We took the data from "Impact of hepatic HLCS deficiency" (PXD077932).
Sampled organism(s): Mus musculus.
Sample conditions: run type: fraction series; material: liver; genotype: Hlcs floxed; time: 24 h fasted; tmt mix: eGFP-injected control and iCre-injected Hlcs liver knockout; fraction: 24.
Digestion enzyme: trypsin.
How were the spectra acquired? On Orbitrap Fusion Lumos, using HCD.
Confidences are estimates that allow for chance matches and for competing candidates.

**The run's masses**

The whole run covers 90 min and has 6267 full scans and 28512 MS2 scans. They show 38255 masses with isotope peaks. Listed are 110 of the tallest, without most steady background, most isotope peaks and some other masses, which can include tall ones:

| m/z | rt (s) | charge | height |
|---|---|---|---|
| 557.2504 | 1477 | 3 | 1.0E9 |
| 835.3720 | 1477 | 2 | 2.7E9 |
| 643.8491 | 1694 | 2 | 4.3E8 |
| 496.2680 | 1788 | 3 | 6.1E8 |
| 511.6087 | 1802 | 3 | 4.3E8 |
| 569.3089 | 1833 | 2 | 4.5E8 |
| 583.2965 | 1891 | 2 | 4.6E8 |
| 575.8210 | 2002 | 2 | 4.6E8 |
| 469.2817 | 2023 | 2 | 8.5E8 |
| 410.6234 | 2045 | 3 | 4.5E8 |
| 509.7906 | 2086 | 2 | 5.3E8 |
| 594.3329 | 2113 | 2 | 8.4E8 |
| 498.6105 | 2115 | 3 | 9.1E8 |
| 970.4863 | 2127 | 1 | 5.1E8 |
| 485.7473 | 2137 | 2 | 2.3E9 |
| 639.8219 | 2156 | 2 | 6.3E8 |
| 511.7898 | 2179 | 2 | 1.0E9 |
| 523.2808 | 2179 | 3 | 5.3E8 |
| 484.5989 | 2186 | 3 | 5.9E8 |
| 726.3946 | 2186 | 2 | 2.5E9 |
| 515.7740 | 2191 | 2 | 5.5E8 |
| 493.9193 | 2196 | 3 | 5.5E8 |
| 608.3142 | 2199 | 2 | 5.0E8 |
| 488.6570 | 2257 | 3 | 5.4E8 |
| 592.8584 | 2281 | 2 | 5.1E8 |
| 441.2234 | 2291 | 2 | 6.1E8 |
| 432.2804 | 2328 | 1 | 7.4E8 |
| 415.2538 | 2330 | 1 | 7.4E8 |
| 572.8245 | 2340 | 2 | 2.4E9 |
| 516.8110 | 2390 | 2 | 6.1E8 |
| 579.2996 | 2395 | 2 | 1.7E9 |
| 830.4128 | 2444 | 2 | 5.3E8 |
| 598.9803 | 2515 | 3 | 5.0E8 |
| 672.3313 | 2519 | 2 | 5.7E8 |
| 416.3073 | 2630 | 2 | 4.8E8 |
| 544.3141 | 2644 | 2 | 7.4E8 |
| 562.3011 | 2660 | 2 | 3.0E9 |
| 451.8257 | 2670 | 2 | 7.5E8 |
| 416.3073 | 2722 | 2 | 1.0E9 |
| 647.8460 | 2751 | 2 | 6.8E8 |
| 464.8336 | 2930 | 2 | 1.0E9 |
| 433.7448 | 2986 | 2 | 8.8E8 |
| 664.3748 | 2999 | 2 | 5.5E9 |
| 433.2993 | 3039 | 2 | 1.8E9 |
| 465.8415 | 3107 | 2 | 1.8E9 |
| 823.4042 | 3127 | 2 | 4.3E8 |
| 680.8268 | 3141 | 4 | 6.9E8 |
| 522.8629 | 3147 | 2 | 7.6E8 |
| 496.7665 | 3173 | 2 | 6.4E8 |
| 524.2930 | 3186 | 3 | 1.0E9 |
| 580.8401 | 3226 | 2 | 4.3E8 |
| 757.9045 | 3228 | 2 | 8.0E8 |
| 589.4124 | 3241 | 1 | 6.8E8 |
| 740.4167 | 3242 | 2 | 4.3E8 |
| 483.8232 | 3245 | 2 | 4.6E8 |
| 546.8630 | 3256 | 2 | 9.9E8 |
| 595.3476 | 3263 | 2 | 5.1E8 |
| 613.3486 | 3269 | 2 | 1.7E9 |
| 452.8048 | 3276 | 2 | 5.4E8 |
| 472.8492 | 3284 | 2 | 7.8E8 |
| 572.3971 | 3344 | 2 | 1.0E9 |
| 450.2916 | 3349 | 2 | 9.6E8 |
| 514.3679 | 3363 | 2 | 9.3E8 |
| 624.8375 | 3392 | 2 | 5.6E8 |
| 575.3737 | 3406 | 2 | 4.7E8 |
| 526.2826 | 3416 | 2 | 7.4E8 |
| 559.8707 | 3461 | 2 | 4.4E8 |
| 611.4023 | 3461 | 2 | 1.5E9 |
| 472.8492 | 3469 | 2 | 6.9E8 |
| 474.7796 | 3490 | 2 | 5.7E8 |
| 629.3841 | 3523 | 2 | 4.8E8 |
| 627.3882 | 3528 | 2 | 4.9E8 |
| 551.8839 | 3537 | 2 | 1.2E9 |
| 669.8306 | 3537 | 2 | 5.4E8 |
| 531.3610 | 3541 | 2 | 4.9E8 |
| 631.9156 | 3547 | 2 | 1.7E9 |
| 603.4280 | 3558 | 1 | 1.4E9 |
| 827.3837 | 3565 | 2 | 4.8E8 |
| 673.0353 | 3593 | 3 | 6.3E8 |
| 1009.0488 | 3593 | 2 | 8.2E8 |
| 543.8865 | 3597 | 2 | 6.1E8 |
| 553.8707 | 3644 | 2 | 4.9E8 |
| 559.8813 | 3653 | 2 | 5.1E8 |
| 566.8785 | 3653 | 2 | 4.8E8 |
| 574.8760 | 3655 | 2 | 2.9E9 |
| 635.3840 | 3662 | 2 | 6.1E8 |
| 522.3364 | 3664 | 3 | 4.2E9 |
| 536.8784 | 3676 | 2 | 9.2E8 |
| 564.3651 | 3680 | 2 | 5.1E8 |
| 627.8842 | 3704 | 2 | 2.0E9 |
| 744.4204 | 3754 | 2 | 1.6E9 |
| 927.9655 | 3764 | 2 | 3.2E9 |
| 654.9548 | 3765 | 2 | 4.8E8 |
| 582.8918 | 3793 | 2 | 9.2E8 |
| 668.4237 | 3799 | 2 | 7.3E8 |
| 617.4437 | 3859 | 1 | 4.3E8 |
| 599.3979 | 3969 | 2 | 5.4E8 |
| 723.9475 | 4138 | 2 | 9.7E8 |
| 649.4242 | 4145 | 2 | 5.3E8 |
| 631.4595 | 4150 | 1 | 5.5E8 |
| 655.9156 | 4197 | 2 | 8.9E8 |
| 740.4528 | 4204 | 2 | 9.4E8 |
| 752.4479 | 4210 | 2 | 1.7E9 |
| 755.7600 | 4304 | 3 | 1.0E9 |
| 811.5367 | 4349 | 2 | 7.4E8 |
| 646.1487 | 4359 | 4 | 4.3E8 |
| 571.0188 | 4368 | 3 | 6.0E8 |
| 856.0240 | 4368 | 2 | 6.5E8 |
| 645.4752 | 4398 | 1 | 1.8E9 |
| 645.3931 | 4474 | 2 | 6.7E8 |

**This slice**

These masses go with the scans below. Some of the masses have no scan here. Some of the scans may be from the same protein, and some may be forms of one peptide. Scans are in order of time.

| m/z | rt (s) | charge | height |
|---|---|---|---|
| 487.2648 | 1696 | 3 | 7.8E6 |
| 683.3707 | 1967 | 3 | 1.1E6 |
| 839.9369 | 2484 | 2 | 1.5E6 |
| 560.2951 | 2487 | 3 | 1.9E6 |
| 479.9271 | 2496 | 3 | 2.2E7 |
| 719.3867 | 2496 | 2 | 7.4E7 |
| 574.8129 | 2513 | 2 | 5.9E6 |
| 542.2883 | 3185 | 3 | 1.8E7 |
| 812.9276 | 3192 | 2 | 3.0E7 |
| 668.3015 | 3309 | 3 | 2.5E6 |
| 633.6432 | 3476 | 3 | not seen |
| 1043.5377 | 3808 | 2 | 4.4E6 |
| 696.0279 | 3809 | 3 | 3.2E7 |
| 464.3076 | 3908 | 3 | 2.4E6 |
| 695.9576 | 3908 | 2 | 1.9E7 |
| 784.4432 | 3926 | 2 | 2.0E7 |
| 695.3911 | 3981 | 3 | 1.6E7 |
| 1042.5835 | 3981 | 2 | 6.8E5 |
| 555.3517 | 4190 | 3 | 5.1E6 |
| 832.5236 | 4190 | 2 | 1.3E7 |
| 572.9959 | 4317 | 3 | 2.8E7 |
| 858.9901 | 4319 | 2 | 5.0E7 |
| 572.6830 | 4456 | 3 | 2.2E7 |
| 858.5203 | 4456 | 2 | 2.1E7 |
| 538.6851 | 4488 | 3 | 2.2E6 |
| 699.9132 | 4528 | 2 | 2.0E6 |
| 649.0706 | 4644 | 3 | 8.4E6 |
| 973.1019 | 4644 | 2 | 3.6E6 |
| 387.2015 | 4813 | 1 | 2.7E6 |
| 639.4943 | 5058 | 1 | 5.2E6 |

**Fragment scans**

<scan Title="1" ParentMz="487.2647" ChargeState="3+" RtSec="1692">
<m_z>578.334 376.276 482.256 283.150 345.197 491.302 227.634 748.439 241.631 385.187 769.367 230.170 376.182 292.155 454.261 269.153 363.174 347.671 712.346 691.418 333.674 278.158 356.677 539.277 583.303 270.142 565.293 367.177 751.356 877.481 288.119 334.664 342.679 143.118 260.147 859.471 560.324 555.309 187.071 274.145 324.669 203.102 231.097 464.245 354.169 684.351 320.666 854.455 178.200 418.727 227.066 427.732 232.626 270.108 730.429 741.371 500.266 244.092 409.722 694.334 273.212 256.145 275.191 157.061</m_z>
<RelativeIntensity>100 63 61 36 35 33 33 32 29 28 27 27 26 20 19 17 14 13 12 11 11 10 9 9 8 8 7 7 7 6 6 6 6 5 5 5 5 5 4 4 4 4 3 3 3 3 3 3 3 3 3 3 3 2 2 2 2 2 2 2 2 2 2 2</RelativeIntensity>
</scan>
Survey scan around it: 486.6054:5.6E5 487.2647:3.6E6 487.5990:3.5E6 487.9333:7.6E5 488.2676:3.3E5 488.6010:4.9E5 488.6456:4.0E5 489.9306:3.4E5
Leading candidate: [TMT6plex]-DHTEGLSDK[TMT6plex]
P(correct): 0.99
Source protein: Methylmalonic aciduria type A homolog, mitochondrial (Mmaa, Q8C7H1)
Labelled peaks: 187.071: EG internal, 203.102: TE-CO internal, 230.170: cleaved tag, 231.097: TE internal, 232.626: b2-H2O(2+), 241.631: b2(2+), 270.108: TEG-H2O internal, 283.150: b3-H2O(2+), 288.119: TEG internal, 292.155: b3(2+), 345.197: b1, 347.671: b4-H2O(2+), 356.677: b4(2+), 376.182: b5-H2O(2+), 376.276: y1, 385.187: b5(2+), 454.261: a2, 464.245: b2-H2O, 482.256: b2, 491.302: y2, 555.309: a3, 560.324: y3-H2O, 565.293: b3-H2O, 578.334: y3, 583.303: b3, 684.351: a4, 691.418: y4, 694.334: b4-H2O, 712.346: b4, 730.429: y5-H2O, 741.371: a5, 748.439: y5, 751.356: b5-H2O, 769.367: b5, 859.471: y6-H2O, 877.481: y6

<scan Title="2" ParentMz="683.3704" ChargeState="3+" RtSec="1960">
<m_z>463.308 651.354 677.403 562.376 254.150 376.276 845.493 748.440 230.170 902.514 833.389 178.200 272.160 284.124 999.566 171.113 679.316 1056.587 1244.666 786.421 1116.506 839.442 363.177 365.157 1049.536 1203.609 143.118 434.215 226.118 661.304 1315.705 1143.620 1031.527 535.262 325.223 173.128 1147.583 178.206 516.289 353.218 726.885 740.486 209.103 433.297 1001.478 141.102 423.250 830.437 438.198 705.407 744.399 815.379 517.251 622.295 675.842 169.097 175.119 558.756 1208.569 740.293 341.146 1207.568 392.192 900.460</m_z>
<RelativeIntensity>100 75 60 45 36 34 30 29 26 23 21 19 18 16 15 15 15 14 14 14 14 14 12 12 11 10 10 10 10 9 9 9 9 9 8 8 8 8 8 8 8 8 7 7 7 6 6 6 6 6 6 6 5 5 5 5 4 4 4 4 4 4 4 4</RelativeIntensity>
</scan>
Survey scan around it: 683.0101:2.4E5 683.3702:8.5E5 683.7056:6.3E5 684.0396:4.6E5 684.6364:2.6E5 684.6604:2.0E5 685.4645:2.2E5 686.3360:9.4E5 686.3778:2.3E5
Leading candidate: VATVPQHATSGPGPADVSK[TMT6plex]
P(correct): 0.99
Source protein: Filamin-A (Flna, Q8BTM8)
Labelled peaks: 141.102: PA-CO internal, 143.118: a2, 169.097: PA internal, 171.113: b2, 209.103: HA internal, 226.118: PQ internal, 230.170: cleaved tag, 254.150: b3-H2O, 272.160: b3, 284.124: PAD internal, 341.146: GPAD internal, 353.218: b4-H2O, 363.177: PQH internal, 376.276: y1, 423.250: y6(2+), 434.215: PQHA internal, 438.198: PGPAD internal, 463.308: y2, 535.262: PQHAT internal, 562.376: y3, 622.295: PQHATS internal, 677.403: y4, 726.885: y13(2+), 748.440: y5, 786.421: b8-H2O, 830.437: y15-H2O(2+), 839.442: y15(2+), 845.493: y6, 902.514: y7, 999.566: y8, 1031.527: b11-H2O, 1049.536: b11, 1056.587: y9, 1143.620: y10, 1203.609: b13, 1244.666: y11, 1315.705: y12

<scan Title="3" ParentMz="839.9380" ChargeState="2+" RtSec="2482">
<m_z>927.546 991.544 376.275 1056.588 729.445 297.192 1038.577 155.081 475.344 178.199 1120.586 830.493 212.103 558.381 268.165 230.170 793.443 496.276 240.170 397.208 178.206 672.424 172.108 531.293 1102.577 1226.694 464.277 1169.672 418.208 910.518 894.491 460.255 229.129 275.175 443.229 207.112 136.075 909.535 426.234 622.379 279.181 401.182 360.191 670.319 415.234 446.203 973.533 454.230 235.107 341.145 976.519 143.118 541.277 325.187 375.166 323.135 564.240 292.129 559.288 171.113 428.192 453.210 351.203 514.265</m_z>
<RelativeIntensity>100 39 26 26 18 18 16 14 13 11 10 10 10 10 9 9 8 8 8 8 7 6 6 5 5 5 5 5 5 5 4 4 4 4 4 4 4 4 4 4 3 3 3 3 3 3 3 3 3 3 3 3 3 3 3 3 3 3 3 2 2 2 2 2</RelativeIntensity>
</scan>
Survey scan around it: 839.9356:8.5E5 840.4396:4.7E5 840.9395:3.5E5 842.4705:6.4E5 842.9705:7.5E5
Leading candidate: AYGPGIEPTGNM[Oxidation]VK[TMT6plex]
P(correct): 0.99
Source protein: Filamin-A (Flna, Q8BTM8)
Labelled peaks: 136.075: imm(Y), 207.112: a2, 212.103: GPG internal, 230.170: cleaved tag, 235.107: b2, 268.165: PGI internal, 292.129: b3, 325.187: GPGI internal, 375.166: YGPG internal, 376.275: y1, 397.208: PGIE internal, 418.208: a5, 428.192: b5-H2O, 446.203: b5, 464.277: y7-CH4SO(2+), 475.344: y2, 496.276: y7(2+), 531.293: a6, 541.277: b6-H2O, 558.381: y3-CH4SO, 559.288: b6, 622.379: y3, 670.319: b7-H2O, 672.424: y4-CH4SO, 729.445: y5-CH4SO, 793.443: y5, 830.493: y6-CH4SO, 894.491: y6, 927.546: y7-CH4SO, 973.533: y7-H2O, 991.544: y7, 1056.588: y8-CH4SO, 1102.577: y8-H2O, 1120.586: y8, 1169.672: y9-CH4SO, 1226.694: y10-CH4SO

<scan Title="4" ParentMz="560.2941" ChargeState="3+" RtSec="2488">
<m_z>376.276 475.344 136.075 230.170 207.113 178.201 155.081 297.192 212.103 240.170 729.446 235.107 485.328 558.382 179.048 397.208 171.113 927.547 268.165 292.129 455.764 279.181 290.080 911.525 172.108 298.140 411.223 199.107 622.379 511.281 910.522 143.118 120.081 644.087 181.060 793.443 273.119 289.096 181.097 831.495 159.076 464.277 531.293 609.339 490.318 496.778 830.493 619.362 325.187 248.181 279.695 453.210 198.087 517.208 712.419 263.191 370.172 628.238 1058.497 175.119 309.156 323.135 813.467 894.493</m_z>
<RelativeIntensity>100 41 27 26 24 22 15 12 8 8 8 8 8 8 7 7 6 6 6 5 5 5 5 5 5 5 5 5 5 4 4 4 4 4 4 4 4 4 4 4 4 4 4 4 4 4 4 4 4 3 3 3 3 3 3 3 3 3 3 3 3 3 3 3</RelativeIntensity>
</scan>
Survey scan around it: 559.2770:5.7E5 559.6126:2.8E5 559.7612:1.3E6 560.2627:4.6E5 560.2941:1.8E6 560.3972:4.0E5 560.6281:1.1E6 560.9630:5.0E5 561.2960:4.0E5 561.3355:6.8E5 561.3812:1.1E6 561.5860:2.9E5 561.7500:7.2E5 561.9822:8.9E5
Same neutral mass as scan 3, at another charge and at about the same time. Recurring here: scan 3's b2, b3, y1, y2, y3, y5 and y6.
Leading candidate: AYGPGIEPTGNM[Oxidation]VK[TMT6plex]
P(correct): 0.99
Source protein: Filamin-A (Flna, Q8BTM8)
Labelled peaks: 136.075: imm(Y), 143.118: GI-CO internal, 155.081: GP internal, 159.076: TG internal, 171.113: GI internal, 181.097: PT-H2O internal, 199.107: PT internal, 207.113: a2, 212.103: GPG internal, 230.170: cleaved tag, 235.107: b2, 268.165: PGI internal, 273.119: TGN internal, 292.129: b3, 325.187: GPGI internal, 370.172: PTGN internal, 376.276: y1, 397.208: PGIE internal, 475.344: y2, 517.208: PTGNM[Oxidation] internal, 558.382: y3-CH4SO, 622.379: y3, 729.446: y5-CH4SO, 793.443: y5, 830.493: y6-CH4SO, 894.493: y6, 927.547: y7-CH4SO

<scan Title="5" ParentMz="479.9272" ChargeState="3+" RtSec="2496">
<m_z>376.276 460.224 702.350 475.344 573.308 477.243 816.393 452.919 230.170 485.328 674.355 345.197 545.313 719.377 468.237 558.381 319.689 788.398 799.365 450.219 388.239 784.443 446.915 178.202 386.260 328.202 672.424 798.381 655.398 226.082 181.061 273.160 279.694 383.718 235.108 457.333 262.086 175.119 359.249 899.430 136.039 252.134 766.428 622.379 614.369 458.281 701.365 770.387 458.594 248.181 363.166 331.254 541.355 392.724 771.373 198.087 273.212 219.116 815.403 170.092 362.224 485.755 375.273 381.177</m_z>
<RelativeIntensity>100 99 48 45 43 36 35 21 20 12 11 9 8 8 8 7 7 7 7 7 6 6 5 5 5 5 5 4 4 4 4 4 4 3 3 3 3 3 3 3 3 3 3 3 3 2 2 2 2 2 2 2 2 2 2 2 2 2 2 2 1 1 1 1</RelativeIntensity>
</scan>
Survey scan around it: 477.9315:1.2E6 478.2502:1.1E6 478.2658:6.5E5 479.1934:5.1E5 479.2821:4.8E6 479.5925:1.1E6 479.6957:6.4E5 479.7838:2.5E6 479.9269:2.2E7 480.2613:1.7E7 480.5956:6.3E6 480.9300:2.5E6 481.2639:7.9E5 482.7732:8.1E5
Leading candidate: [TMT6plex]-DDIENM[Oxidation]VK[TMT6plex]
P(correct): 0.99
Source protein: Stress-70 protein, mitochondrial (Hspa9, P38647)
Labelled peaks: 230.170: cleaved tag, 262.086: NM[Oxidation] internal, 345.197: b1, 359.249: y1-NH3, 376.276: y1, 457.333: y2-H2O, 458.594: parent-CH4SO(3+), 460.224: b2, 475.344: y2, 545.313: a3, 558.381: y3-CH4SO, 573.308: b3, 622.379: y3, 672.424: y4-CH4SO, 674.355: a4, 702.350: b4, 788.398: a5, 798.381: b5-H2O, 799.365: b5-NH3, 816.393: b5, 899.430: b6-CH4SO

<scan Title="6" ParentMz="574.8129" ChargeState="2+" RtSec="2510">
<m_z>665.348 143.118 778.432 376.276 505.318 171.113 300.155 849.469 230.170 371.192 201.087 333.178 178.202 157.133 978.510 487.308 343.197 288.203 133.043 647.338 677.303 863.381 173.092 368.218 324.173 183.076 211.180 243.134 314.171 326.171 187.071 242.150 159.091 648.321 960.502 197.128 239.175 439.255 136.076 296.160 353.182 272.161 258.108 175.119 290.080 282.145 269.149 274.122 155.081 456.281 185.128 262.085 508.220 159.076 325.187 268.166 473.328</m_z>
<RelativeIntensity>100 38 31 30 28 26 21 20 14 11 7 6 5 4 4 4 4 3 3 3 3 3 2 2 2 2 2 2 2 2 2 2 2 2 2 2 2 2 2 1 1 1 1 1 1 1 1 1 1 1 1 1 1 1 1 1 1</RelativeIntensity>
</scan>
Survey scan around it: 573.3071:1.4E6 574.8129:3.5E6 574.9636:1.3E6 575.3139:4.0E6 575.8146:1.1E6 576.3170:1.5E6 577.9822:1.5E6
Leading candidate: GLEAIC[Carbamidomethyl]EK[TMT6plex]
P(correct): 0.99
Source protein: Delta(24)-sterol reductase (Dhcr24, Q8VCH6)
Labelled peaks: 133.043: imm(C(cam)), 143.118: a2, 157.133: AI-CO internal, 171.113: b2, 173.092: EA-CO internal, 183.076: EA-H2O internal, 185.128: AI internal, 201.087: EA internal, 230.170: cleaved tag, 243.134: LE internal, 262.085: C[Carbamidomethyl]E-CO internal, 272.161: a3, 274.122: IC[Carbamidomethyl] internal, 282.145: b3-H2O, 290.080: C[Carbamidomethyl]E internal, 296.160: LEA-H2O internal, 300.155: b3, 314.171: LEA internal, 343.197: a4, 353.182: b4-H2O, 371.192: b4, 376.276: y1, 487.308: y2-H2O, 505.318: y2, 647.338: y3-H2O, 648.321: y3-NH3, 665.348: y3, 778.432: y4, 849.469: y5, 960.502: y6-H2O, 978.510: y6

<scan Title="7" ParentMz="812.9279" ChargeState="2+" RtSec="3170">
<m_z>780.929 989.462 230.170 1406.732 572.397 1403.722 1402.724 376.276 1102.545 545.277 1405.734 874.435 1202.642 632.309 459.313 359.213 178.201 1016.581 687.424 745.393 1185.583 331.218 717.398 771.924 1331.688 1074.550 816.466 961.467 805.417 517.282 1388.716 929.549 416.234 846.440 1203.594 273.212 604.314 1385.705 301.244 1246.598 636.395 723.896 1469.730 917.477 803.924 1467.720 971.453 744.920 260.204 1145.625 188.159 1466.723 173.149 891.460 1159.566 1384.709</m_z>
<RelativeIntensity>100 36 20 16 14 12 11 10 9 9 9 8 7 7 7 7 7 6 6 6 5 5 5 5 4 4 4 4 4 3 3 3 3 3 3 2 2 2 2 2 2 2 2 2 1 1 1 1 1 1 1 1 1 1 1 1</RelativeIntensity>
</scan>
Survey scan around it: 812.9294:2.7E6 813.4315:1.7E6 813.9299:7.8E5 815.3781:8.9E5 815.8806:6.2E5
Leading candidate: [TMT6plex]-EGESLEDLM[Oxidation]K[TMT6plex]
P(correct): 0.99
Source protein: Plastin-2 (Lcp1, Q61233)
Labelled peaks: 230.170: cleaved tag, 331.218: a1, 359.213: b1, 376.276: y1, 416.234: b2, 459.313: y2-CH4SO, 517.282: a3, 545.277: b3, 572.397: y3-CH4SO, 604.314: a4, 632.309: b4, 636.395: y3, 687.424: y4-CH4SO, 717.398: a5, 745.393: b5, 780.929: parent-CH4SO(2+), 803.924: parent-H2O(2+), 816.466: y5-CH4SO, 846.440: a6, 874.435: b6, 929.549: y6-CH4SO, 961.467: a7, 971.453: b7-H2O, 989.462: b7, 1016.581: y7-CH4SO, 1074.550: a8, 1102.545: b8, 1145.625: y8-CH4SO, 1185.583: b9-CH4SO, 1202.642: y9-CH4SO

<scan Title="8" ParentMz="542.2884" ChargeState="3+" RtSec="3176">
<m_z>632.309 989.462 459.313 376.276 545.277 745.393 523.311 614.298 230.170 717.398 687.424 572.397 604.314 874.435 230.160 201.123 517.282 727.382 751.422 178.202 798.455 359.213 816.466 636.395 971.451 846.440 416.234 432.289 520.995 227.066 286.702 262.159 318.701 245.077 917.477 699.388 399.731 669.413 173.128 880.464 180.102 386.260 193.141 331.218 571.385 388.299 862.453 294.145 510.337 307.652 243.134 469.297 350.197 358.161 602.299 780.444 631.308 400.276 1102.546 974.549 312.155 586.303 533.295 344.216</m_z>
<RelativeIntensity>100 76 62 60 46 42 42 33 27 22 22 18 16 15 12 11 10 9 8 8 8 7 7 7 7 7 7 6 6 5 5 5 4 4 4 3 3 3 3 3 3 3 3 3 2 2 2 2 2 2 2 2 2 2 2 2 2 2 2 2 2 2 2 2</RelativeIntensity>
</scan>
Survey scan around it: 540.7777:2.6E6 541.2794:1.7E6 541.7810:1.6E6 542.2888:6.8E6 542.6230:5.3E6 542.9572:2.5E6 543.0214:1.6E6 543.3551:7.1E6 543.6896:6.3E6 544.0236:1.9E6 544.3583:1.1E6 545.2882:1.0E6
The same neutral mass as scan 7, at another charge and at about the same time. Recurring here: that scan's b3, b4, b5, b6, b7, b8, y1 and y3.
Leading candidate: [TMT6plex]-EGESLEDLM[Oxidation]K[TMT6plex]
P(correct): 0.99
Source protein: Plastin-2 (Lcp1, Q61233)
Labelled peaks: 173.128: SL-CO internal, 201.123: SL internal, 227.066: ED-H2O internal, 230.160: y2-CH4SO(2+), 230.170: cleaved tag, 243.134: LE internal, 245.077: ED internal, 262.159: y2(2+), 286.702: y3-CH4SO(2+), 318.701: y3(2+), 331.218: a1, 358.161: LED internal, 359.213: b1, 376.276: y1, 416.234: b2, 459.313: y2-CH4SO, 517.282: a3, 523.311: y2, 545.277: b3, 572.397: y3-CH4SO, 604.314: a4, 614.298: b4-H2O, 632.309: b4, 636.395: y3, 687.424: y4-CH4SO, 717.398: a5, 727.382: b5-H2O, 745.393: b5, 751.422: y4, 816.466: y5-CH4SO, 846.440: a6, 862.453: y5-H2O, 874.435: b6, 880.464: y5, 971.451: b7-H2O, 989.462: b7, 1102.546: b8

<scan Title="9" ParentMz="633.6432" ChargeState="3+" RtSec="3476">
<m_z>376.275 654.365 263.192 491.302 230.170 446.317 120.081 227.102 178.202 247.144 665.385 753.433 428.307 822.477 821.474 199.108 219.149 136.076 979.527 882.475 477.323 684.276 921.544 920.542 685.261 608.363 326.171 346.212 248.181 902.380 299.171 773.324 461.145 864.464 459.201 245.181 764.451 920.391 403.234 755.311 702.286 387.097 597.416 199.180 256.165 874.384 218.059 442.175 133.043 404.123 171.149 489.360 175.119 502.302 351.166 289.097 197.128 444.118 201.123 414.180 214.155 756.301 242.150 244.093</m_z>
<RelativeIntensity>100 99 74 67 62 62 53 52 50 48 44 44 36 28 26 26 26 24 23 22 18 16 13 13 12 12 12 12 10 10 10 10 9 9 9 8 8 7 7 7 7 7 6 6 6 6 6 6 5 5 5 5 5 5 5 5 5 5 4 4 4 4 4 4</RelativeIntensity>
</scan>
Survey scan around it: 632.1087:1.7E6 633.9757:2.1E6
Leading candidate: QLGC[Carbamidomethyl]QDAFPEVYDK[TMT6plex]
P(correct): 0.99
Source protein: Delta(24)-sterol reductase (Dhcr24, Q8VCH6)
Labelled peaks: 120.081: imm(F), 133.043: imm(C(cam)), 136.076: imm(Y), 199.108: PE-CO internal, 214.155: a2, 218.059: GC[Carbamidomethyl] internal, 227.102: PE internal, 230.170: cleaved tag, 242.150: b2, 244.093: QD internal, 289.097: C[Carbamidomethyl]Q internal, 299.171: b3, 326.171: PEV internal, 376.275: y1, 404.123: C[Carbamidomethyl]QD internal, 442.175: b4-NH3, 459.201: b4, 461.145: GC[Carbamidomethyl]QD internal, 491.302: y2, 654.365: y3, 684.276: b6-H2O, 685.261: b6-NH3, 702.286: b6, 753.433: y4, 755.311: b7-H2O, 756.301: b7-NH3, 773.324: b7, 864.464: y5-H2O, 882.475: y5, 902.380: b8-H2O, 920.391: b8, 979.527: y6

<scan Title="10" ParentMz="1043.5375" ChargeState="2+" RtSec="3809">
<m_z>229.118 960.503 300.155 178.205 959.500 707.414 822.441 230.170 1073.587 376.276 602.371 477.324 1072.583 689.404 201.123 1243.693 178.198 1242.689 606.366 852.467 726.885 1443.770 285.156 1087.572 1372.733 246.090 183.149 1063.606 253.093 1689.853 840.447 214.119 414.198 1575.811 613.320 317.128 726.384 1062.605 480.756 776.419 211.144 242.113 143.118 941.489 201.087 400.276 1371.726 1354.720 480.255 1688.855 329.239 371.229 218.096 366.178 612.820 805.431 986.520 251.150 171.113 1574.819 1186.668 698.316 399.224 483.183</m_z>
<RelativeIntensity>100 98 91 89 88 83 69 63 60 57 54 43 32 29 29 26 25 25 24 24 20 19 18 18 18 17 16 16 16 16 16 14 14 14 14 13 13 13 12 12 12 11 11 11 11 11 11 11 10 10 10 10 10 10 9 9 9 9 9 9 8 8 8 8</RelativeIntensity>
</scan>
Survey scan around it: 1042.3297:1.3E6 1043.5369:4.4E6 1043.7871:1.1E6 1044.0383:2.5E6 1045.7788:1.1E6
Leading candidate: VEAVNMAEGIIHDTETK[TMT6plex]
P(correct): 0.99
Source protein: Stress-70 protein, mitochondrial (Hspa9, P38647)
Labelled peaks: 143.118: AV-CO internal, 171.113: AV internal, 201.087: EA internal, 201.123: a2, 214.119: VN internal, 218.096: NM-CO internal, 229.118: b2, 230.170: cleaved tag, 246.090: NM internal, 251.150: IH internal, 253.093: HD internal, 285.156: AVN internal, 300.155: b3, 317.128: NMA internal, 366.178: IHD internal, 371.229: a4, 376.276: y1, 399.224: b4, 414.198: EAVN internal, 477.324: y2, 483.183: HDTE internal, 606.366: y3, 689.404: y4-H2O, 698.316: b7-NH3, 707.414: y4, 822.441: y5, 941.489: y6-H2O, 959.500: y6, 960.503: y6 M+1, 1072.583: y7, 1242.689: y9, 1243.693: y9 M+1, 1371.726: y10, 1372.733: y10 M+1

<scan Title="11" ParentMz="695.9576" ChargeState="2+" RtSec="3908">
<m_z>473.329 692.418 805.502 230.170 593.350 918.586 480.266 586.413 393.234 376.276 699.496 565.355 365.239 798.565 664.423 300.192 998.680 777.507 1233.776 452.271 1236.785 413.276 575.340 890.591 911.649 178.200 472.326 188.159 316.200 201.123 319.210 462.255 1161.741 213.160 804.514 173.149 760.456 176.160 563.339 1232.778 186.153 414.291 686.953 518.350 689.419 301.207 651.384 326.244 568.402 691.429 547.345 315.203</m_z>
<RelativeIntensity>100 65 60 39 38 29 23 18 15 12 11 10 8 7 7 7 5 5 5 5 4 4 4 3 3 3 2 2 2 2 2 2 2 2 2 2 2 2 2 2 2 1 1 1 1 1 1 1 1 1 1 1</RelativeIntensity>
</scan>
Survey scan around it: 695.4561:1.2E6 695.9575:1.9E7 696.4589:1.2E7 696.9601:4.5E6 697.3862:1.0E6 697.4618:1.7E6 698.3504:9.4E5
Leading candidate: [TMT6plex]-YSLVIIPK[TMT6plex]
P(correct): 0.99
Source protein: Mitochondrial pyruvate carrier 2 (Mpc2, Q9D023)
Labelled peaks: 201.123: SL internal, 213.160: LV internal, 230.170: cleaved tag, 300.192: SLV internal, 326.244: LVI internal, 365.239: a1, 376.276: y1, 393.234: b1, 413.276: SLVI internal, 452.271: a2, 462.255: b2-H2O, 473.329: y2, 480.266: b2, 565.355: a3, 568.402: y3-H2O, 575.340: b3-H2O, 586.413: y3, 593.350: b3, 664.423: a4, 686.953: parent-H2O(2+), 692.418: b4, 699.496: y4, 777.507: a5, 798.565: y5, 805.502: b5, 890.591: a6, 911.649: y6, 918.586: b6, 998.680: y7

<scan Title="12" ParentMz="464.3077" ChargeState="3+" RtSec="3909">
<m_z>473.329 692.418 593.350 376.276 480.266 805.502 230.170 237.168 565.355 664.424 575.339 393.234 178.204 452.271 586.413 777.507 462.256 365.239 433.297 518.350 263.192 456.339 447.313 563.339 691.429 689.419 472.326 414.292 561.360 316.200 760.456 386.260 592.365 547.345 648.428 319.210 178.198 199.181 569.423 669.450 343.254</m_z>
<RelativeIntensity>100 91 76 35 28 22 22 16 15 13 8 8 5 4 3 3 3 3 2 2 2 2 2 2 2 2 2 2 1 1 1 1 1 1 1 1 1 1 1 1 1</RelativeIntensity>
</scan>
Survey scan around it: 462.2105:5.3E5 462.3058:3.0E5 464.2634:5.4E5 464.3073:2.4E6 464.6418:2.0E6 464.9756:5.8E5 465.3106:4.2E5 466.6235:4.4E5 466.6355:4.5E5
The same neutral mass as scan 11, in a different charge state and at about the same time. Recurring here: scan 11's b1, b2, b3, b4, b5, y1, y2 and y3.
Leading candidate: [TMT6plex]-YSLVIIPK[TMT6plex]
P(correct): 0.99
Source protein: Mitochondrial pyruvate carrier 2 (Mpc2, Q9D023)
Labelled peaks: 230.170: cleaved tag, 237.168: y2(2+), 365.239: a1, 376.276: y1, 393.234: b1, 452.271: a2, 462.256: b2-H2O, 473.329: y2, 480.266: b2, 565.355: a3, 575.339: b3-H2O, 586.413: y3, 593.350: b3, 664.424: a4, 692.418: b4, 777.507: a5, 805.502: b5

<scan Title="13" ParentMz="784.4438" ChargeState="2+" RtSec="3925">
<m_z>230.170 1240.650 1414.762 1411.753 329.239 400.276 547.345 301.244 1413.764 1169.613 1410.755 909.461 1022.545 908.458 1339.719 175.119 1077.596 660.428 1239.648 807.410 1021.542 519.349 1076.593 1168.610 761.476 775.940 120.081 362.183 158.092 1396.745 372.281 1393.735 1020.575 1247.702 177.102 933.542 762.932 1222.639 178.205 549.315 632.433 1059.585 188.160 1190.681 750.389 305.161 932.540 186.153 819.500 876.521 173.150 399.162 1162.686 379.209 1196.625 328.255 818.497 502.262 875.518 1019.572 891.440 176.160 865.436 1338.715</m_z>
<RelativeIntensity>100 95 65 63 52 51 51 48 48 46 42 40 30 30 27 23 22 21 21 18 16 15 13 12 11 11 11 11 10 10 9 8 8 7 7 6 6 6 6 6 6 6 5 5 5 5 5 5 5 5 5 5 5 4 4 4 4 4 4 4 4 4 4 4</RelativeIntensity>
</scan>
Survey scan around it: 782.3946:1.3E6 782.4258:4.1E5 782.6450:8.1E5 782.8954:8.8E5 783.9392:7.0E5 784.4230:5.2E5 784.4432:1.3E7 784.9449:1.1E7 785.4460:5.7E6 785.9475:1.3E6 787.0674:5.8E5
Leading candidate: [TMT6plex]-VAFITGGGSGIGFR
P(correct): 0.99
Source protein: Peroxisomal 2,4-dienoyl-CoA reductase [(3E)-enoyl-CoA-producing] (Decr2, Q9WV68)
Labelled peaks: 120.081: imm(F), 158.092: y1-NH3, 175.119: y1, 230.170: cleaved tag, 301.244: a1, 305.161: y2-NH3, 329.239: b1, 362.183: y3-NH3, 372.281: a2, 379.209: y3, 400.276: b2, 519.349: a3, 547.345: b3, 549.315: y5, 632.433: a4, 660.428: b4, 750.389: y8, 761.476: b5, 807.410: y9, 818.497: b6, 875.518: b7, 891.440: y10-NH3, 908.458: y10, 932.540: b8, 1019.572: b9, 1021.542: y11, 1076.593: b10, 1168.610: y12, 1239.648: y13

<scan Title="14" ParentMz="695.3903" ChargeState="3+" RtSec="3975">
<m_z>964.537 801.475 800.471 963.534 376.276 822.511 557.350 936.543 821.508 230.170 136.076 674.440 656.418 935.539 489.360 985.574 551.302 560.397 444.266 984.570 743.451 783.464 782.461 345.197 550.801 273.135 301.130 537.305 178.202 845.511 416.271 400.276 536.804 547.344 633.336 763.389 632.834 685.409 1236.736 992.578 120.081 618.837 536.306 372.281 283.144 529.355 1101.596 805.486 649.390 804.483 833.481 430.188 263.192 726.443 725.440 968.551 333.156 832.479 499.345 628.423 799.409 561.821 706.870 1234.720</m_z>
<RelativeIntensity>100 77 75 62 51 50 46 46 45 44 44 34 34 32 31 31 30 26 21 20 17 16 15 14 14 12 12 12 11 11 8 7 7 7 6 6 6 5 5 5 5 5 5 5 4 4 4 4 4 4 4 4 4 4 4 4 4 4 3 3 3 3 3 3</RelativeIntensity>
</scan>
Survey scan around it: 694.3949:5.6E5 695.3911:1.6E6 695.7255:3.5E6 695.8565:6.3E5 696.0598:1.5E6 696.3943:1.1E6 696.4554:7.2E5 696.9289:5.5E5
Leading candidate: [TMT6plex]-DVLVSGYHYFNALK[TMT6plex]
P(correct): 0.99
Source protein: Sulfotransferase 2A8 (Sult2a8, Q8BGL3)
Labelled peaks: 120.081: imm(F), 136.076: imm(Y), 230.170: cleaved tag, 273.135: YH-CO internal, 301.130: YH internal, 333.156: FNA internal, 345.197: b1, 376.276: y1, 416.271: a2, 444.266: b2, 489.360: y2, 529.355: a3, 550.801: b8(2+), 557.350: b3, 560.397: y3, 628.423: a4, 656.418: b4, 674.440: y4, 725.440: b5-H2O, 743.451: b5, 782.461: b6-H2O, 800.471: b6, 801.475: b6 M+1, 804.483: y5-NH3, 821.508: y5, 935.539: a7, 963.534: b7, 984.570: y6

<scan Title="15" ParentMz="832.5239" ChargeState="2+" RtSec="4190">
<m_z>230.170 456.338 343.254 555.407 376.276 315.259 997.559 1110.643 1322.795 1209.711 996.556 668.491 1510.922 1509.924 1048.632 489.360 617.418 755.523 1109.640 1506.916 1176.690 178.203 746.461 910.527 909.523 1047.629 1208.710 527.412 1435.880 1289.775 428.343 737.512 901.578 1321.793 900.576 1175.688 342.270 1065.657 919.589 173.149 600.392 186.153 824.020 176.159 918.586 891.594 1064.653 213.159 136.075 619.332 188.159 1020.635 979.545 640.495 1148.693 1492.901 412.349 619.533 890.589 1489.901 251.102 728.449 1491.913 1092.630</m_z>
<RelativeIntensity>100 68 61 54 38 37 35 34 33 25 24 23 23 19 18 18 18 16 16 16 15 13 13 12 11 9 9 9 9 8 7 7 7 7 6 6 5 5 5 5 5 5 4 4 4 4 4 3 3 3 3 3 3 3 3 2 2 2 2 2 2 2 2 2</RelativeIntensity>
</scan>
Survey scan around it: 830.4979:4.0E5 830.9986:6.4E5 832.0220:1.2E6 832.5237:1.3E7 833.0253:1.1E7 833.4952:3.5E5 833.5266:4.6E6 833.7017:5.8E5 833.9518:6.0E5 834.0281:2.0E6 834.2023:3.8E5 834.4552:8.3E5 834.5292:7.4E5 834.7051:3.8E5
Leading candidate: [TMT6plex]-ILVLSYEQLK[TMT6plex]
P(correct): 0.99
Source protein: Sulfotransferase 2A8 (Sult2a8, Q8BGL3)
Labelled peaks: 136.075: imm(Y), 213.159: LV internal, 230.170: cleaved tag, 251.102: SY internal, 315.259: a1, 343.254: b1, 376.276: y1, 428.343: a2, 456.338: b2, 489.360: y2, 527.412: a3, 555.407: b3, 600.392: y3-NH3, 617.418: y3, 640.495: a4, 668.491: b4, 728.449: y4-H2O, 737.512: b5-H2O, 746.461: y4, 755.523: b5, 890.589: a6, 900.576: b6-H2O, 909.523: y5, 910.527: y5 M+1, 918.586: b6, 996.556: y6, 1047.629: b7, 1109.640: y7, 1175.688: b8, 1208.710: y8, 1321.793: y9

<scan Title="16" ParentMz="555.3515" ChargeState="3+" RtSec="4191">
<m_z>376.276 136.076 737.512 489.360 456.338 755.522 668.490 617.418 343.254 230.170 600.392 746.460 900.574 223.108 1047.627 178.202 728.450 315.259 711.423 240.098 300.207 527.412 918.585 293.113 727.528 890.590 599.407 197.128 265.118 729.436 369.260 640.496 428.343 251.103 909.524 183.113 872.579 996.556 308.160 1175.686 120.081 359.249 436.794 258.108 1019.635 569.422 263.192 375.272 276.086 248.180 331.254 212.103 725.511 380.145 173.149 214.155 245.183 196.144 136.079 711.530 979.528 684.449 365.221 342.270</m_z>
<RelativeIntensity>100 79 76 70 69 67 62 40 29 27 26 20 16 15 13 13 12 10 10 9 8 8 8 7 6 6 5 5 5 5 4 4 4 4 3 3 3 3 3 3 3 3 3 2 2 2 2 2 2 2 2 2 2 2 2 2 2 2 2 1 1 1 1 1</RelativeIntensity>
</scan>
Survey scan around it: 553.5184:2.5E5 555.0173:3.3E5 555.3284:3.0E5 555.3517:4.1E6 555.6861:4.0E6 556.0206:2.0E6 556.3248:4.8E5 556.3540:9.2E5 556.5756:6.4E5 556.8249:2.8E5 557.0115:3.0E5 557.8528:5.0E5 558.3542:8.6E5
The same neutral mass as scan 15, at another charge and at about the same time. Recurring here: scan 15's b7, b8, y1, y2, y3, y4, y5 and y6.
Leading candidate: [TMT6plex]-ILVLSYEQLK[TMT6plex]
P(correct): 0.99
Source protein: Sulfotransferase 2A8 (Sult2a8, Q8BGL3)
Labelled peaks: 136.076: imm(Y), 223.108: SY-CO internal, 230.170: cleaved tag, 240.098: EQ-H2O internal, 245.183: y2(2+), 251.103: SY internal, 258.108: EQ internal, 265.118: YE-CO internal, 293.113: YE internal, 315.259: a1, 343.254: b1, 359.249: y1-NH3, 365.221: y4-NH3(2+), 376.276: y1, 380.145: SYE internal, 428.343: a2, 456.338: b2, 489.360: y2, 527.412: a3, 599.407: y3-H2O, 600.392: y3-NH3, 617.418: y3, 640.496: a4, 668.490: b4, 727.528: a5, 728.450: y4-H2O, 729.436: y4-NH3, 737.512: b5-H2O, 746.460: y4, 755.522: b5, 890.590: a6, 900.574: b6-H2O, 909.524: y5, 918.585: b6, 979.528: y6-NH3, 996.556: y6, 1019.635: a7, 1047.627: b7, 1175.686: b8

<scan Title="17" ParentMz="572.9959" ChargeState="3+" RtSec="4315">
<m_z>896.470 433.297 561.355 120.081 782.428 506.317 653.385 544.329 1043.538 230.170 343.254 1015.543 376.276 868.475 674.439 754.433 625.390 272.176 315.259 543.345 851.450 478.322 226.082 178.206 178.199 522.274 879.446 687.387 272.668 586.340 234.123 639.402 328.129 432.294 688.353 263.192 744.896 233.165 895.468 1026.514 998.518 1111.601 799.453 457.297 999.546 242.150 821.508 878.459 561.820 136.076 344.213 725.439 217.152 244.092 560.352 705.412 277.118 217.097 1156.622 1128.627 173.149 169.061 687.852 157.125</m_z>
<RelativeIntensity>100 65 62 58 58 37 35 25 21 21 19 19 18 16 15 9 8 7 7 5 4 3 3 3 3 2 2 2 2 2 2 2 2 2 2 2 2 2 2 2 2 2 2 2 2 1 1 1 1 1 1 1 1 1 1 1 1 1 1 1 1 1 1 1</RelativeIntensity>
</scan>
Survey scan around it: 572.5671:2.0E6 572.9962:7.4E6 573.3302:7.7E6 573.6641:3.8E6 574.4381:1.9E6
Leading candidate: [TMT6plex]-IYFENFLQGK[TMT6plex]
P(correct): 0.99
Source protein: Sulfotransferase 2A8 (Sult2a8, Q8BGL3)
Labelled peaks: 120.081: imm(F), 136.076: imm(Y), 217.152: y2(2+), 226.082: EN-H2O internal, 230.170: cleaved tag, 242.150: LQ internal, 244.092: EN internal, 272.668: y3-NH3(2+), 277.118: FE internal, 315.259: a1, 343.254: b1, 376.276: y1, 433.297: y2, 478.322: a2, 506.317: b2, 543.345: y3-H2O, 544.329: y3-NH3, 561.355: y3, 625.390: a3, 653.385: b3, 674.439: y4, 754.433: a4, 782.428: b4, 821.508: y5, 868.475: a5, 878.459: b5-H2O, 879.446: b5-NH3, 896.470: b5, 1015.543: a6, 1026.514: b6-NH3, 1043.538: b6, 1128.627: a7, 1156.622: b7

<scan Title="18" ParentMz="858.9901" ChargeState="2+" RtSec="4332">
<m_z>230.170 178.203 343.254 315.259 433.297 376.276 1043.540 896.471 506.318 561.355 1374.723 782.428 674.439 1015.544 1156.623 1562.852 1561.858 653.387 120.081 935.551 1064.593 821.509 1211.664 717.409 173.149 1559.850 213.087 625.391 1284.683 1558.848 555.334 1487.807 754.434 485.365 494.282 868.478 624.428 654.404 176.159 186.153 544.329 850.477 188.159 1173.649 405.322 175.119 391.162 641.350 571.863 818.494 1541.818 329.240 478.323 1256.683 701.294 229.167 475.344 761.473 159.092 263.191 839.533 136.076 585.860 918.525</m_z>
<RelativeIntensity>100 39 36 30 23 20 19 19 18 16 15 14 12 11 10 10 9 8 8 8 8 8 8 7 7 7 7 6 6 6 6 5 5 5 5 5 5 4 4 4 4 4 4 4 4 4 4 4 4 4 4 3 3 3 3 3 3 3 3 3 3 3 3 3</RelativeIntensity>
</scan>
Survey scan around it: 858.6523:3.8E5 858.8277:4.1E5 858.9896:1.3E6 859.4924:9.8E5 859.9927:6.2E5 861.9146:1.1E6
The same neutral mass as scan 17, in a different charge state and at about the same time. The peaks in common include that scan's b5, b6, b7, y1, y2, y3, y4 and y5.
Leading candidate: [TMT6plex]-IYFENFLQGK[TMT6plex]
P(correct): 0.99
Source protein: Sulfotransferase 2A8 (Sult2a8, Q8BGL3)
Labelled peaks: 120.081: imm(F), 136.076: imm(Y), 230.170: cleaved tag, 315.259: a1, 343.254: b1, 376.276: y1, 391.162: FEN internal, 433.297: y2, 478.323: a2, 506.318: b2, 544.329: y3-NH3, 561.355: y3, 625.391: a3, 653.387: b3, 674.439: y4, 754.434: a4, 782.428: b4, 821.509: y5, 850.477: parent-NH3(2+), 868.478: a5, 896.471: b5, 918.525: y6-NH3, 935.551: y6, 1015.544: a6, 1043.540: b6, 1064.593: y7, 1156.623: b7, 1211.664: y8, 1256.683: a8, 1284.683: b8, 1374.723: y9

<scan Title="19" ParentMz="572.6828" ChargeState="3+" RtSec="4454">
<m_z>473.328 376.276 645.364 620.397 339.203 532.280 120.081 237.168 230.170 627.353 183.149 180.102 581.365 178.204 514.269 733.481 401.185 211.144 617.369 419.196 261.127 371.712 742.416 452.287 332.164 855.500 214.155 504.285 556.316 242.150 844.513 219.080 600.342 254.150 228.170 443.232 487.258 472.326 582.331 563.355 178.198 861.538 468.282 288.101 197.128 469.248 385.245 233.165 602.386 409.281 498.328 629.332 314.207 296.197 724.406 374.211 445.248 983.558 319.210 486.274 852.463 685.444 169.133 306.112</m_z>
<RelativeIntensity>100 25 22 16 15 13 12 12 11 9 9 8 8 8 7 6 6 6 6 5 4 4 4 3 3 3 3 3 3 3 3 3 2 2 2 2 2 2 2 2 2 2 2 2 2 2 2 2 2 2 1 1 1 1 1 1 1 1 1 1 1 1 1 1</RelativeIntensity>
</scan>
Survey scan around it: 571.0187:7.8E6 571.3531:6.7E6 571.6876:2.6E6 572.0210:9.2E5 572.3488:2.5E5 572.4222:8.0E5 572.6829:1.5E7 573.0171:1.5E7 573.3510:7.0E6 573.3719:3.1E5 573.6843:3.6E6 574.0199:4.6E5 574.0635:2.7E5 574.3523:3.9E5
Leading candidate: LM[Oxidation]ASLLPIQLFPK[TMT6plex]
P(correct): 0.99
Source protein: Sulfotransferase 2A8 (Sult2a8, Q8BGL3)
Labelled peaks: 120.081: imm(F), 183.149: LP-CO internal, 197.128: b2-CH4SO, 211.144: LP internal, 214.155: IQ-CO internal, 219.080: M[Oxidation]A internal, 230.170: cleaved tag, 237.168: y2(2+), 242.150: IQ internal, 261.127: b2, 288.101: M[Oxidation]AS-H2O internal, 296.197: SLL-H2O internal, 306.112: M[Oxidation]AS internal, 314.207: SLL internal, 332.164: b3, 339.203: PIQ internal, 376.276: y1, 385.245: ASLL internal, 401.185: b4-H2O, 419.196: b4, 452.287: LPIQ internal, 468.282: b5-CH4SO, 473.328: y2, 486.274: QLFP internal, 504.285: a5, 514.269: b5-H2O, 532.280: b5, 581.365: b6-CH4SO, 602.386: y3-H2O, 617.369: a6, 620.397: y3, 627.353: b6-H2O, 645.364: b6, 724.406: b7-H2O, 733.481: y4, 742.416: b7, 844.513: y5-NH3, 855.500: b8, 861.538: y5, 983.558: b9

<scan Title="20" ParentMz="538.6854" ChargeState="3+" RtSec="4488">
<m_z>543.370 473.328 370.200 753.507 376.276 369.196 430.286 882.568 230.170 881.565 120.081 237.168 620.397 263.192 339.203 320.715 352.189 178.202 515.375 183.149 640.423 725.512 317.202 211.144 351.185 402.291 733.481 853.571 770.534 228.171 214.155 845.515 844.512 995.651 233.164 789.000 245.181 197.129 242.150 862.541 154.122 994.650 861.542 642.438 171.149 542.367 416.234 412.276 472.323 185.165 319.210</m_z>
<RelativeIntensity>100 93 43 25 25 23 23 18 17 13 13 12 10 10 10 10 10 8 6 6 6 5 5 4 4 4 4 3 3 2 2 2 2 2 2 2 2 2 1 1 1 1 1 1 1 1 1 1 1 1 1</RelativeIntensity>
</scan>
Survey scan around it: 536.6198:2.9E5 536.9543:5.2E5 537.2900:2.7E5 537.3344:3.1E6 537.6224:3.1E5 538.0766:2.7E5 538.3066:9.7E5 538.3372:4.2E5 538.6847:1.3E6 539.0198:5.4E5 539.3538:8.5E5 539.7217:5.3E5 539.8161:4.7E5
Compared with scan 19, this peptide measures about 101.99 Da lighter. Recurring here: that scan's y1, y2, y2(2+), y3, y4 and y5. Shifted by that mass: scan 19's b4 to 317.202 (b1 here), b5 to 430.286 (b2 here), b6 to 543.370 (b3 here), b7 to 640.423 (b4 here), b8 to 753.507 (b5 here).
Leading candidate: [TMT6plex]-SLLPIQLFPK[TMT6plex]
P(correct): 0.99
Source protein: Sulfotransferase 2A8 (Sult2a8, Q8BGL3)
Labelled peaks: 120.081: imm(F), 183.149: LP-CO internal, 211.144: LP internal, 214.155: IQ-CO internal, 230.170: cleaved tag, 237.168: y2(2+), 242.150: IQ internal, 317.202: b1, 339.203: PIQ internal, 376.276: y1, 402.291: a2, 412.276: b2-H2O, 430.286: b2, 473.328: y2, 515.375: a3, 543.370: b3, 620.397: y3, 640.423: b4, 725.512: a5, 733.481: y4, 753.507: b5, 844.512: y5-NH3, 845.515: y5-NH3 M+1, 853.571: a6, 861.542: y5, 862.541: y5 M+1, 881.565: b6, 994.650: b7

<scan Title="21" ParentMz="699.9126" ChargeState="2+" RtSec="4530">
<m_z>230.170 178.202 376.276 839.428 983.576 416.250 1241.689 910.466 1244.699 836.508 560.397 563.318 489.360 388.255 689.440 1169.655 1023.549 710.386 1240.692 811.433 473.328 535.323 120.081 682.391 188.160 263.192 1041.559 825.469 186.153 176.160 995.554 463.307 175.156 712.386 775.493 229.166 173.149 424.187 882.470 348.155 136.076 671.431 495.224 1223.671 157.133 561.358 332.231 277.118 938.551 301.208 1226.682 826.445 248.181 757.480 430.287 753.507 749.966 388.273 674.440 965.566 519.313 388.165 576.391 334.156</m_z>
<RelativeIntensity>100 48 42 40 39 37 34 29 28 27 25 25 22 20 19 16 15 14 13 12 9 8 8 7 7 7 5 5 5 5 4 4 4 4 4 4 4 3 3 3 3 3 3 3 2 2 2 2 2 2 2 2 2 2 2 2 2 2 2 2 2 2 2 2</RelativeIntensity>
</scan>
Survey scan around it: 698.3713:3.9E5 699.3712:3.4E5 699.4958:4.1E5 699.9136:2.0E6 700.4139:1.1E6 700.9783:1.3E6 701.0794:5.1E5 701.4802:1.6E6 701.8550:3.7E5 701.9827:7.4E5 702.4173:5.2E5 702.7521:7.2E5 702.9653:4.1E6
Leading candidate: [TMT6plex]-WFFEALK[TMT6plex]
P(correct): 0.99
Source protein: TLC domain-containing protein 4 (Tlcd4, Q8CGF5)
Labelled peaks: 120.081: imm(F), 230.170: cleaved tag, 277.118: FE internal, 348.155: FEA internal, 376.276: y1, 388.255: a1, 416.250: b1, 424.187: FFE internal, 489.360: y2, 495.224: FFEA internal, 535.323: a2, 560.397: y3, 563.318: b2, 671.431: y4-H2O, 682.391: a3, 689.440: y4, 710.386: b3, 811.433: a4, 836.508: y5, 839.428: b4, 882.470: a5, 910.466: b5, 965.566: y6-H2O, 983.576: y6, 995.554: a6, 1023.549: b6
Apparently also in the isolation window: [TMT6plex]-AFIITINSFGTELSK[TMT6plex], 3+, precursor 700.41. Ions: 463.307: y2, 561.358: b3, 576.391: y3, 674.440: b4, 775.493: b5

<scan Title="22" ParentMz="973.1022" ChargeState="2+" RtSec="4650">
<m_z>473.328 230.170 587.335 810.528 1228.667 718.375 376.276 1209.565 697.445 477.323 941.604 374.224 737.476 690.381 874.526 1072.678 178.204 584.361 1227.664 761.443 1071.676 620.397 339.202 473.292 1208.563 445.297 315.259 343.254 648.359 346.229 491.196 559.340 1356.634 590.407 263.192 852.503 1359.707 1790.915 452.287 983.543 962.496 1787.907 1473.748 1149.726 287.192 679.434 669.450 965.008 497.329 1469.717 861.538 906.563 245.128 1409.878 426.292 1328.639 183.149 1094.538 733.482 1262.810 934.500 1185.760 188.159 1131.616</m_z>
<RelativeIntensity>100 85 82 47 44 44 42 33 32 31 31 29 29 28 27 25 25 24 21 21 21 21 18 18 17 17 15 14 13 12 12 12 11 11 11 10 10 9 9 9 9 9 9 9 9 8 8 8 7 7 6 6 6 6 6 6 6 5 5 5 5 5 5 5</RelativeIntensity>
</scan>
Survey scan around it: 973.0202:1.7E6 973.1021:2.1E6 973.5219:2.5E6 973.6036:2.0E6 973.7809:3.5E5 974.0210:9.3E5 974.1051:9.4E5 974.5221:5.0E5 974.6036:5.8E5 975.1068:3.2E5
Compared with scan 19, the neutral mass is about 229.16 Da heavier. Shared peaks include scan 19's y1, y2, y3, y4 and y5. Shifted by that mass: that scan's b4 to 648.359, b5 to 761.443, b6 to 874.526.
Leading candidate: [TMT6plex]-LM[Oxidation]ASLLPIQLFPK[TMT6plex]
P(correct): 0.99
Source protein: Sulfotransferase 2A8 (Sult2a8, Q8BGL3)
Labelled peaks: 230.170: cleaved tag, 315.259: a1, 339.202: PIQ internal, 343.254: b1, 376.276: y1, 426.292: b2-CH4SO, 452.287: LPIQ internal, 473.328: y2, 497.329: b3-CH4SO, 584.361: b4-CH4SO, 620.397: y3, 648.359: b4, 697.445: b5-CH4SO, 733.482: y4, 761.443: b5, 810.528: b6-CH4SO, 861.538: y5, 874.526: b6, 1071.676: y7, 1072.678: y7 M+1

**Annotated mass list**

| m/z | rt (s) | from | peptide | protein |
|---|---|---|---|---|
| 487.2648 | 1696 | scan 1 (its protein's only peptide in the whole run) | [TMT6plex]-DHTEGLSDK[TMT6plex] | Mmaa (rests on one peptide) |
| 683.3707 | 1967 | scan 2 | VATVPQHATSGPGPADVSK[TMT6plex] | Flna |
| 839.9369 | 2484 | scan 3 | AYGPGIEPTGNM[Oxidation]VK[TMT6plex] | Flna |
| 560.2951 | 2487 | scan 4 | AYGPGIEPTGNM[Oxidation]VK[TMT6plex] | Flna |
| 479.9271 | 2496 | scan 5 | [TMT6plex]-DDIENM[Oxidation]VK[TMT6plex] | Hspa9 |
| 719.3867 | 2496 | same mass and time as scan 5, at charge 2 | [TMT6plex]-DDIENM[Oxidation]VK[TMT6plex] | Hspa9 |
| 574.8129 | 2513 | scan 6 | GLEAIC[Carbamidomethyl]EK[TMT6plex] | Dhcr24 |
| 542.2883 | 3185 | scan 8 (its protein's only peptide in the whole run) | [TMT6plex]-EGESLEDLM[Oxidation]K[TMT6plex] | Lcp1 (rests on one peptide) |
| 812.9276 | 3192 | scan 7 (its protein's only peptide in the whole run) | [TMT6plex]-EGESLEDLM[Oxidation]K[TMT6plex] | Lcp1 (rests on one peptide) |
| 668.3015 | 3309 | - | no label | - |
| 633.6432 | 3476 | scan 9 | QLGC[Carbamidomethyl]QDAFPEVYDK[TMT6plex] | Dhcr24 |
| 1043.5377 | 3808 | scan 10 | VEAVNMAEGIIHDTETK[TMT6plex] | Hspa9 |
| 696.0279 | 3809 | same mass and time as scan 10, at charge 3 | VEAVNMAEGIIHDTETK[TMT6plex] | Hspa9 |
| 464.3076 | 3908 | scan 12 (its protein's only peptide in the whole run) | [TMT6plex]-YSLVIIPK[TMT6plex] | Mpc2 (rests on one peptide) |
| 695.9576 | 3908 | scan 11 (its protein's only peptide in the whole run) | [TMT6plex]-YSLVIIPK[TMT6plex] | Mpc2 (rests on one peptide) |
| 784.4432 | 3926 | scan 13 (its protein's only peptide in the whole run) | [TMT6plex]-VAFITGGGSGIGFR | Decr2 (rests on one peptide) |
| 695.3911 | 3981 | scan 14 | [TMT6plex]-DVLVSGYHYFNALK[TMT6plex] | Sult2a8 |
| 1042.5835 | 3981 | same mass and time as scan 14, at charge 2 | [TMT6plex]-DVLVSGYHYFNALK[TMT6plex] | Sult2a8 |
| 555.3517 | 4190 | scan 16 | [TMT6plex]-ILVLSYEQLK[TMT6plex] | Sult2a8 |
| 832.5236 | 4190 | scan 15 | [TMT6plex]-ILVLSYEQLK[TMT6plex] | Sult2a8 |
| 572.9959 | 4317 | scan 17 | [TMT6plex]-IYFENFLQGK[TMT6plex] | Sult2a8 |
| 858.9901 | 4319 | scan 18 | [TMT6plex]-IYFENFLQGK[TMT6plex] | Sult2a8 |
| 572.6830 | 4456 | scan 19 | LM[Oxidation]ASLLPIQLFPK[TMT6plex] | Sult2a8 |
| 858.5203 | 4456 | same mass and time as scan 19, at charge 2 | LM[Oxidation]ASLLPIQLFPK[TMT6plex] | Sult2a8 |
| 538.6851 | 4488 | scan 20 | [TMT6plex]-SLLPIQLFPK[TMT6plex] | Sult2a8 |
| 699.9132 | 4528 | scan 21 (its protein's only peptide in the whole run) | [TMT6plex]-WFFEALK[TMT6plex] | Tlcd4 (rests on one peptide) |
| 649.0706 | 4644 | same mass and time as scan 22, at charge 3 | [TMT6plex]-LM[Oxidation]ASLLPIQLFPK[TMT6plex] | Sult2a8 |
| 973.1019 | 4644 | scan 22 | [TMT6plex]-LM[Oxidation]ASLLPIQLFPK[TMT6plex] | Sult2a8 |
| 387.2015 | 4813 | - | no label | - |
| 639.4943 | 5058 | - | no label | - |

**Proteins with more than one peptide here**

- Scans 2, 3 and 4: 2 peptides of Filamin-A (Flna, Q8BTM8). These scans cover residues 286-299 and 2541-2559 of its 2647 residues.
- Scans 5 and 10: 2 peptides of Stress-70 protein, mitochondrial (Hspa9, P38647). These scans cover residues 556-563 and 579-595 of its 679 residues.
- Scans 6 and 9: 2 peptides of Delta(24)-sterol reductase (Dhcr24, Q8VCH6). These scans cover residues 247-254 and 496-509 of its 516 residues.
- Scans 14, 15, 16, 17, 18, 19, 20 and 22: 5 peptides of Sulfotransferase 2A8 (Sult2a8, Q8BGL3). These scans cover residues 95-107, 125-138, 148-157 and 179-188 of its 282 residues.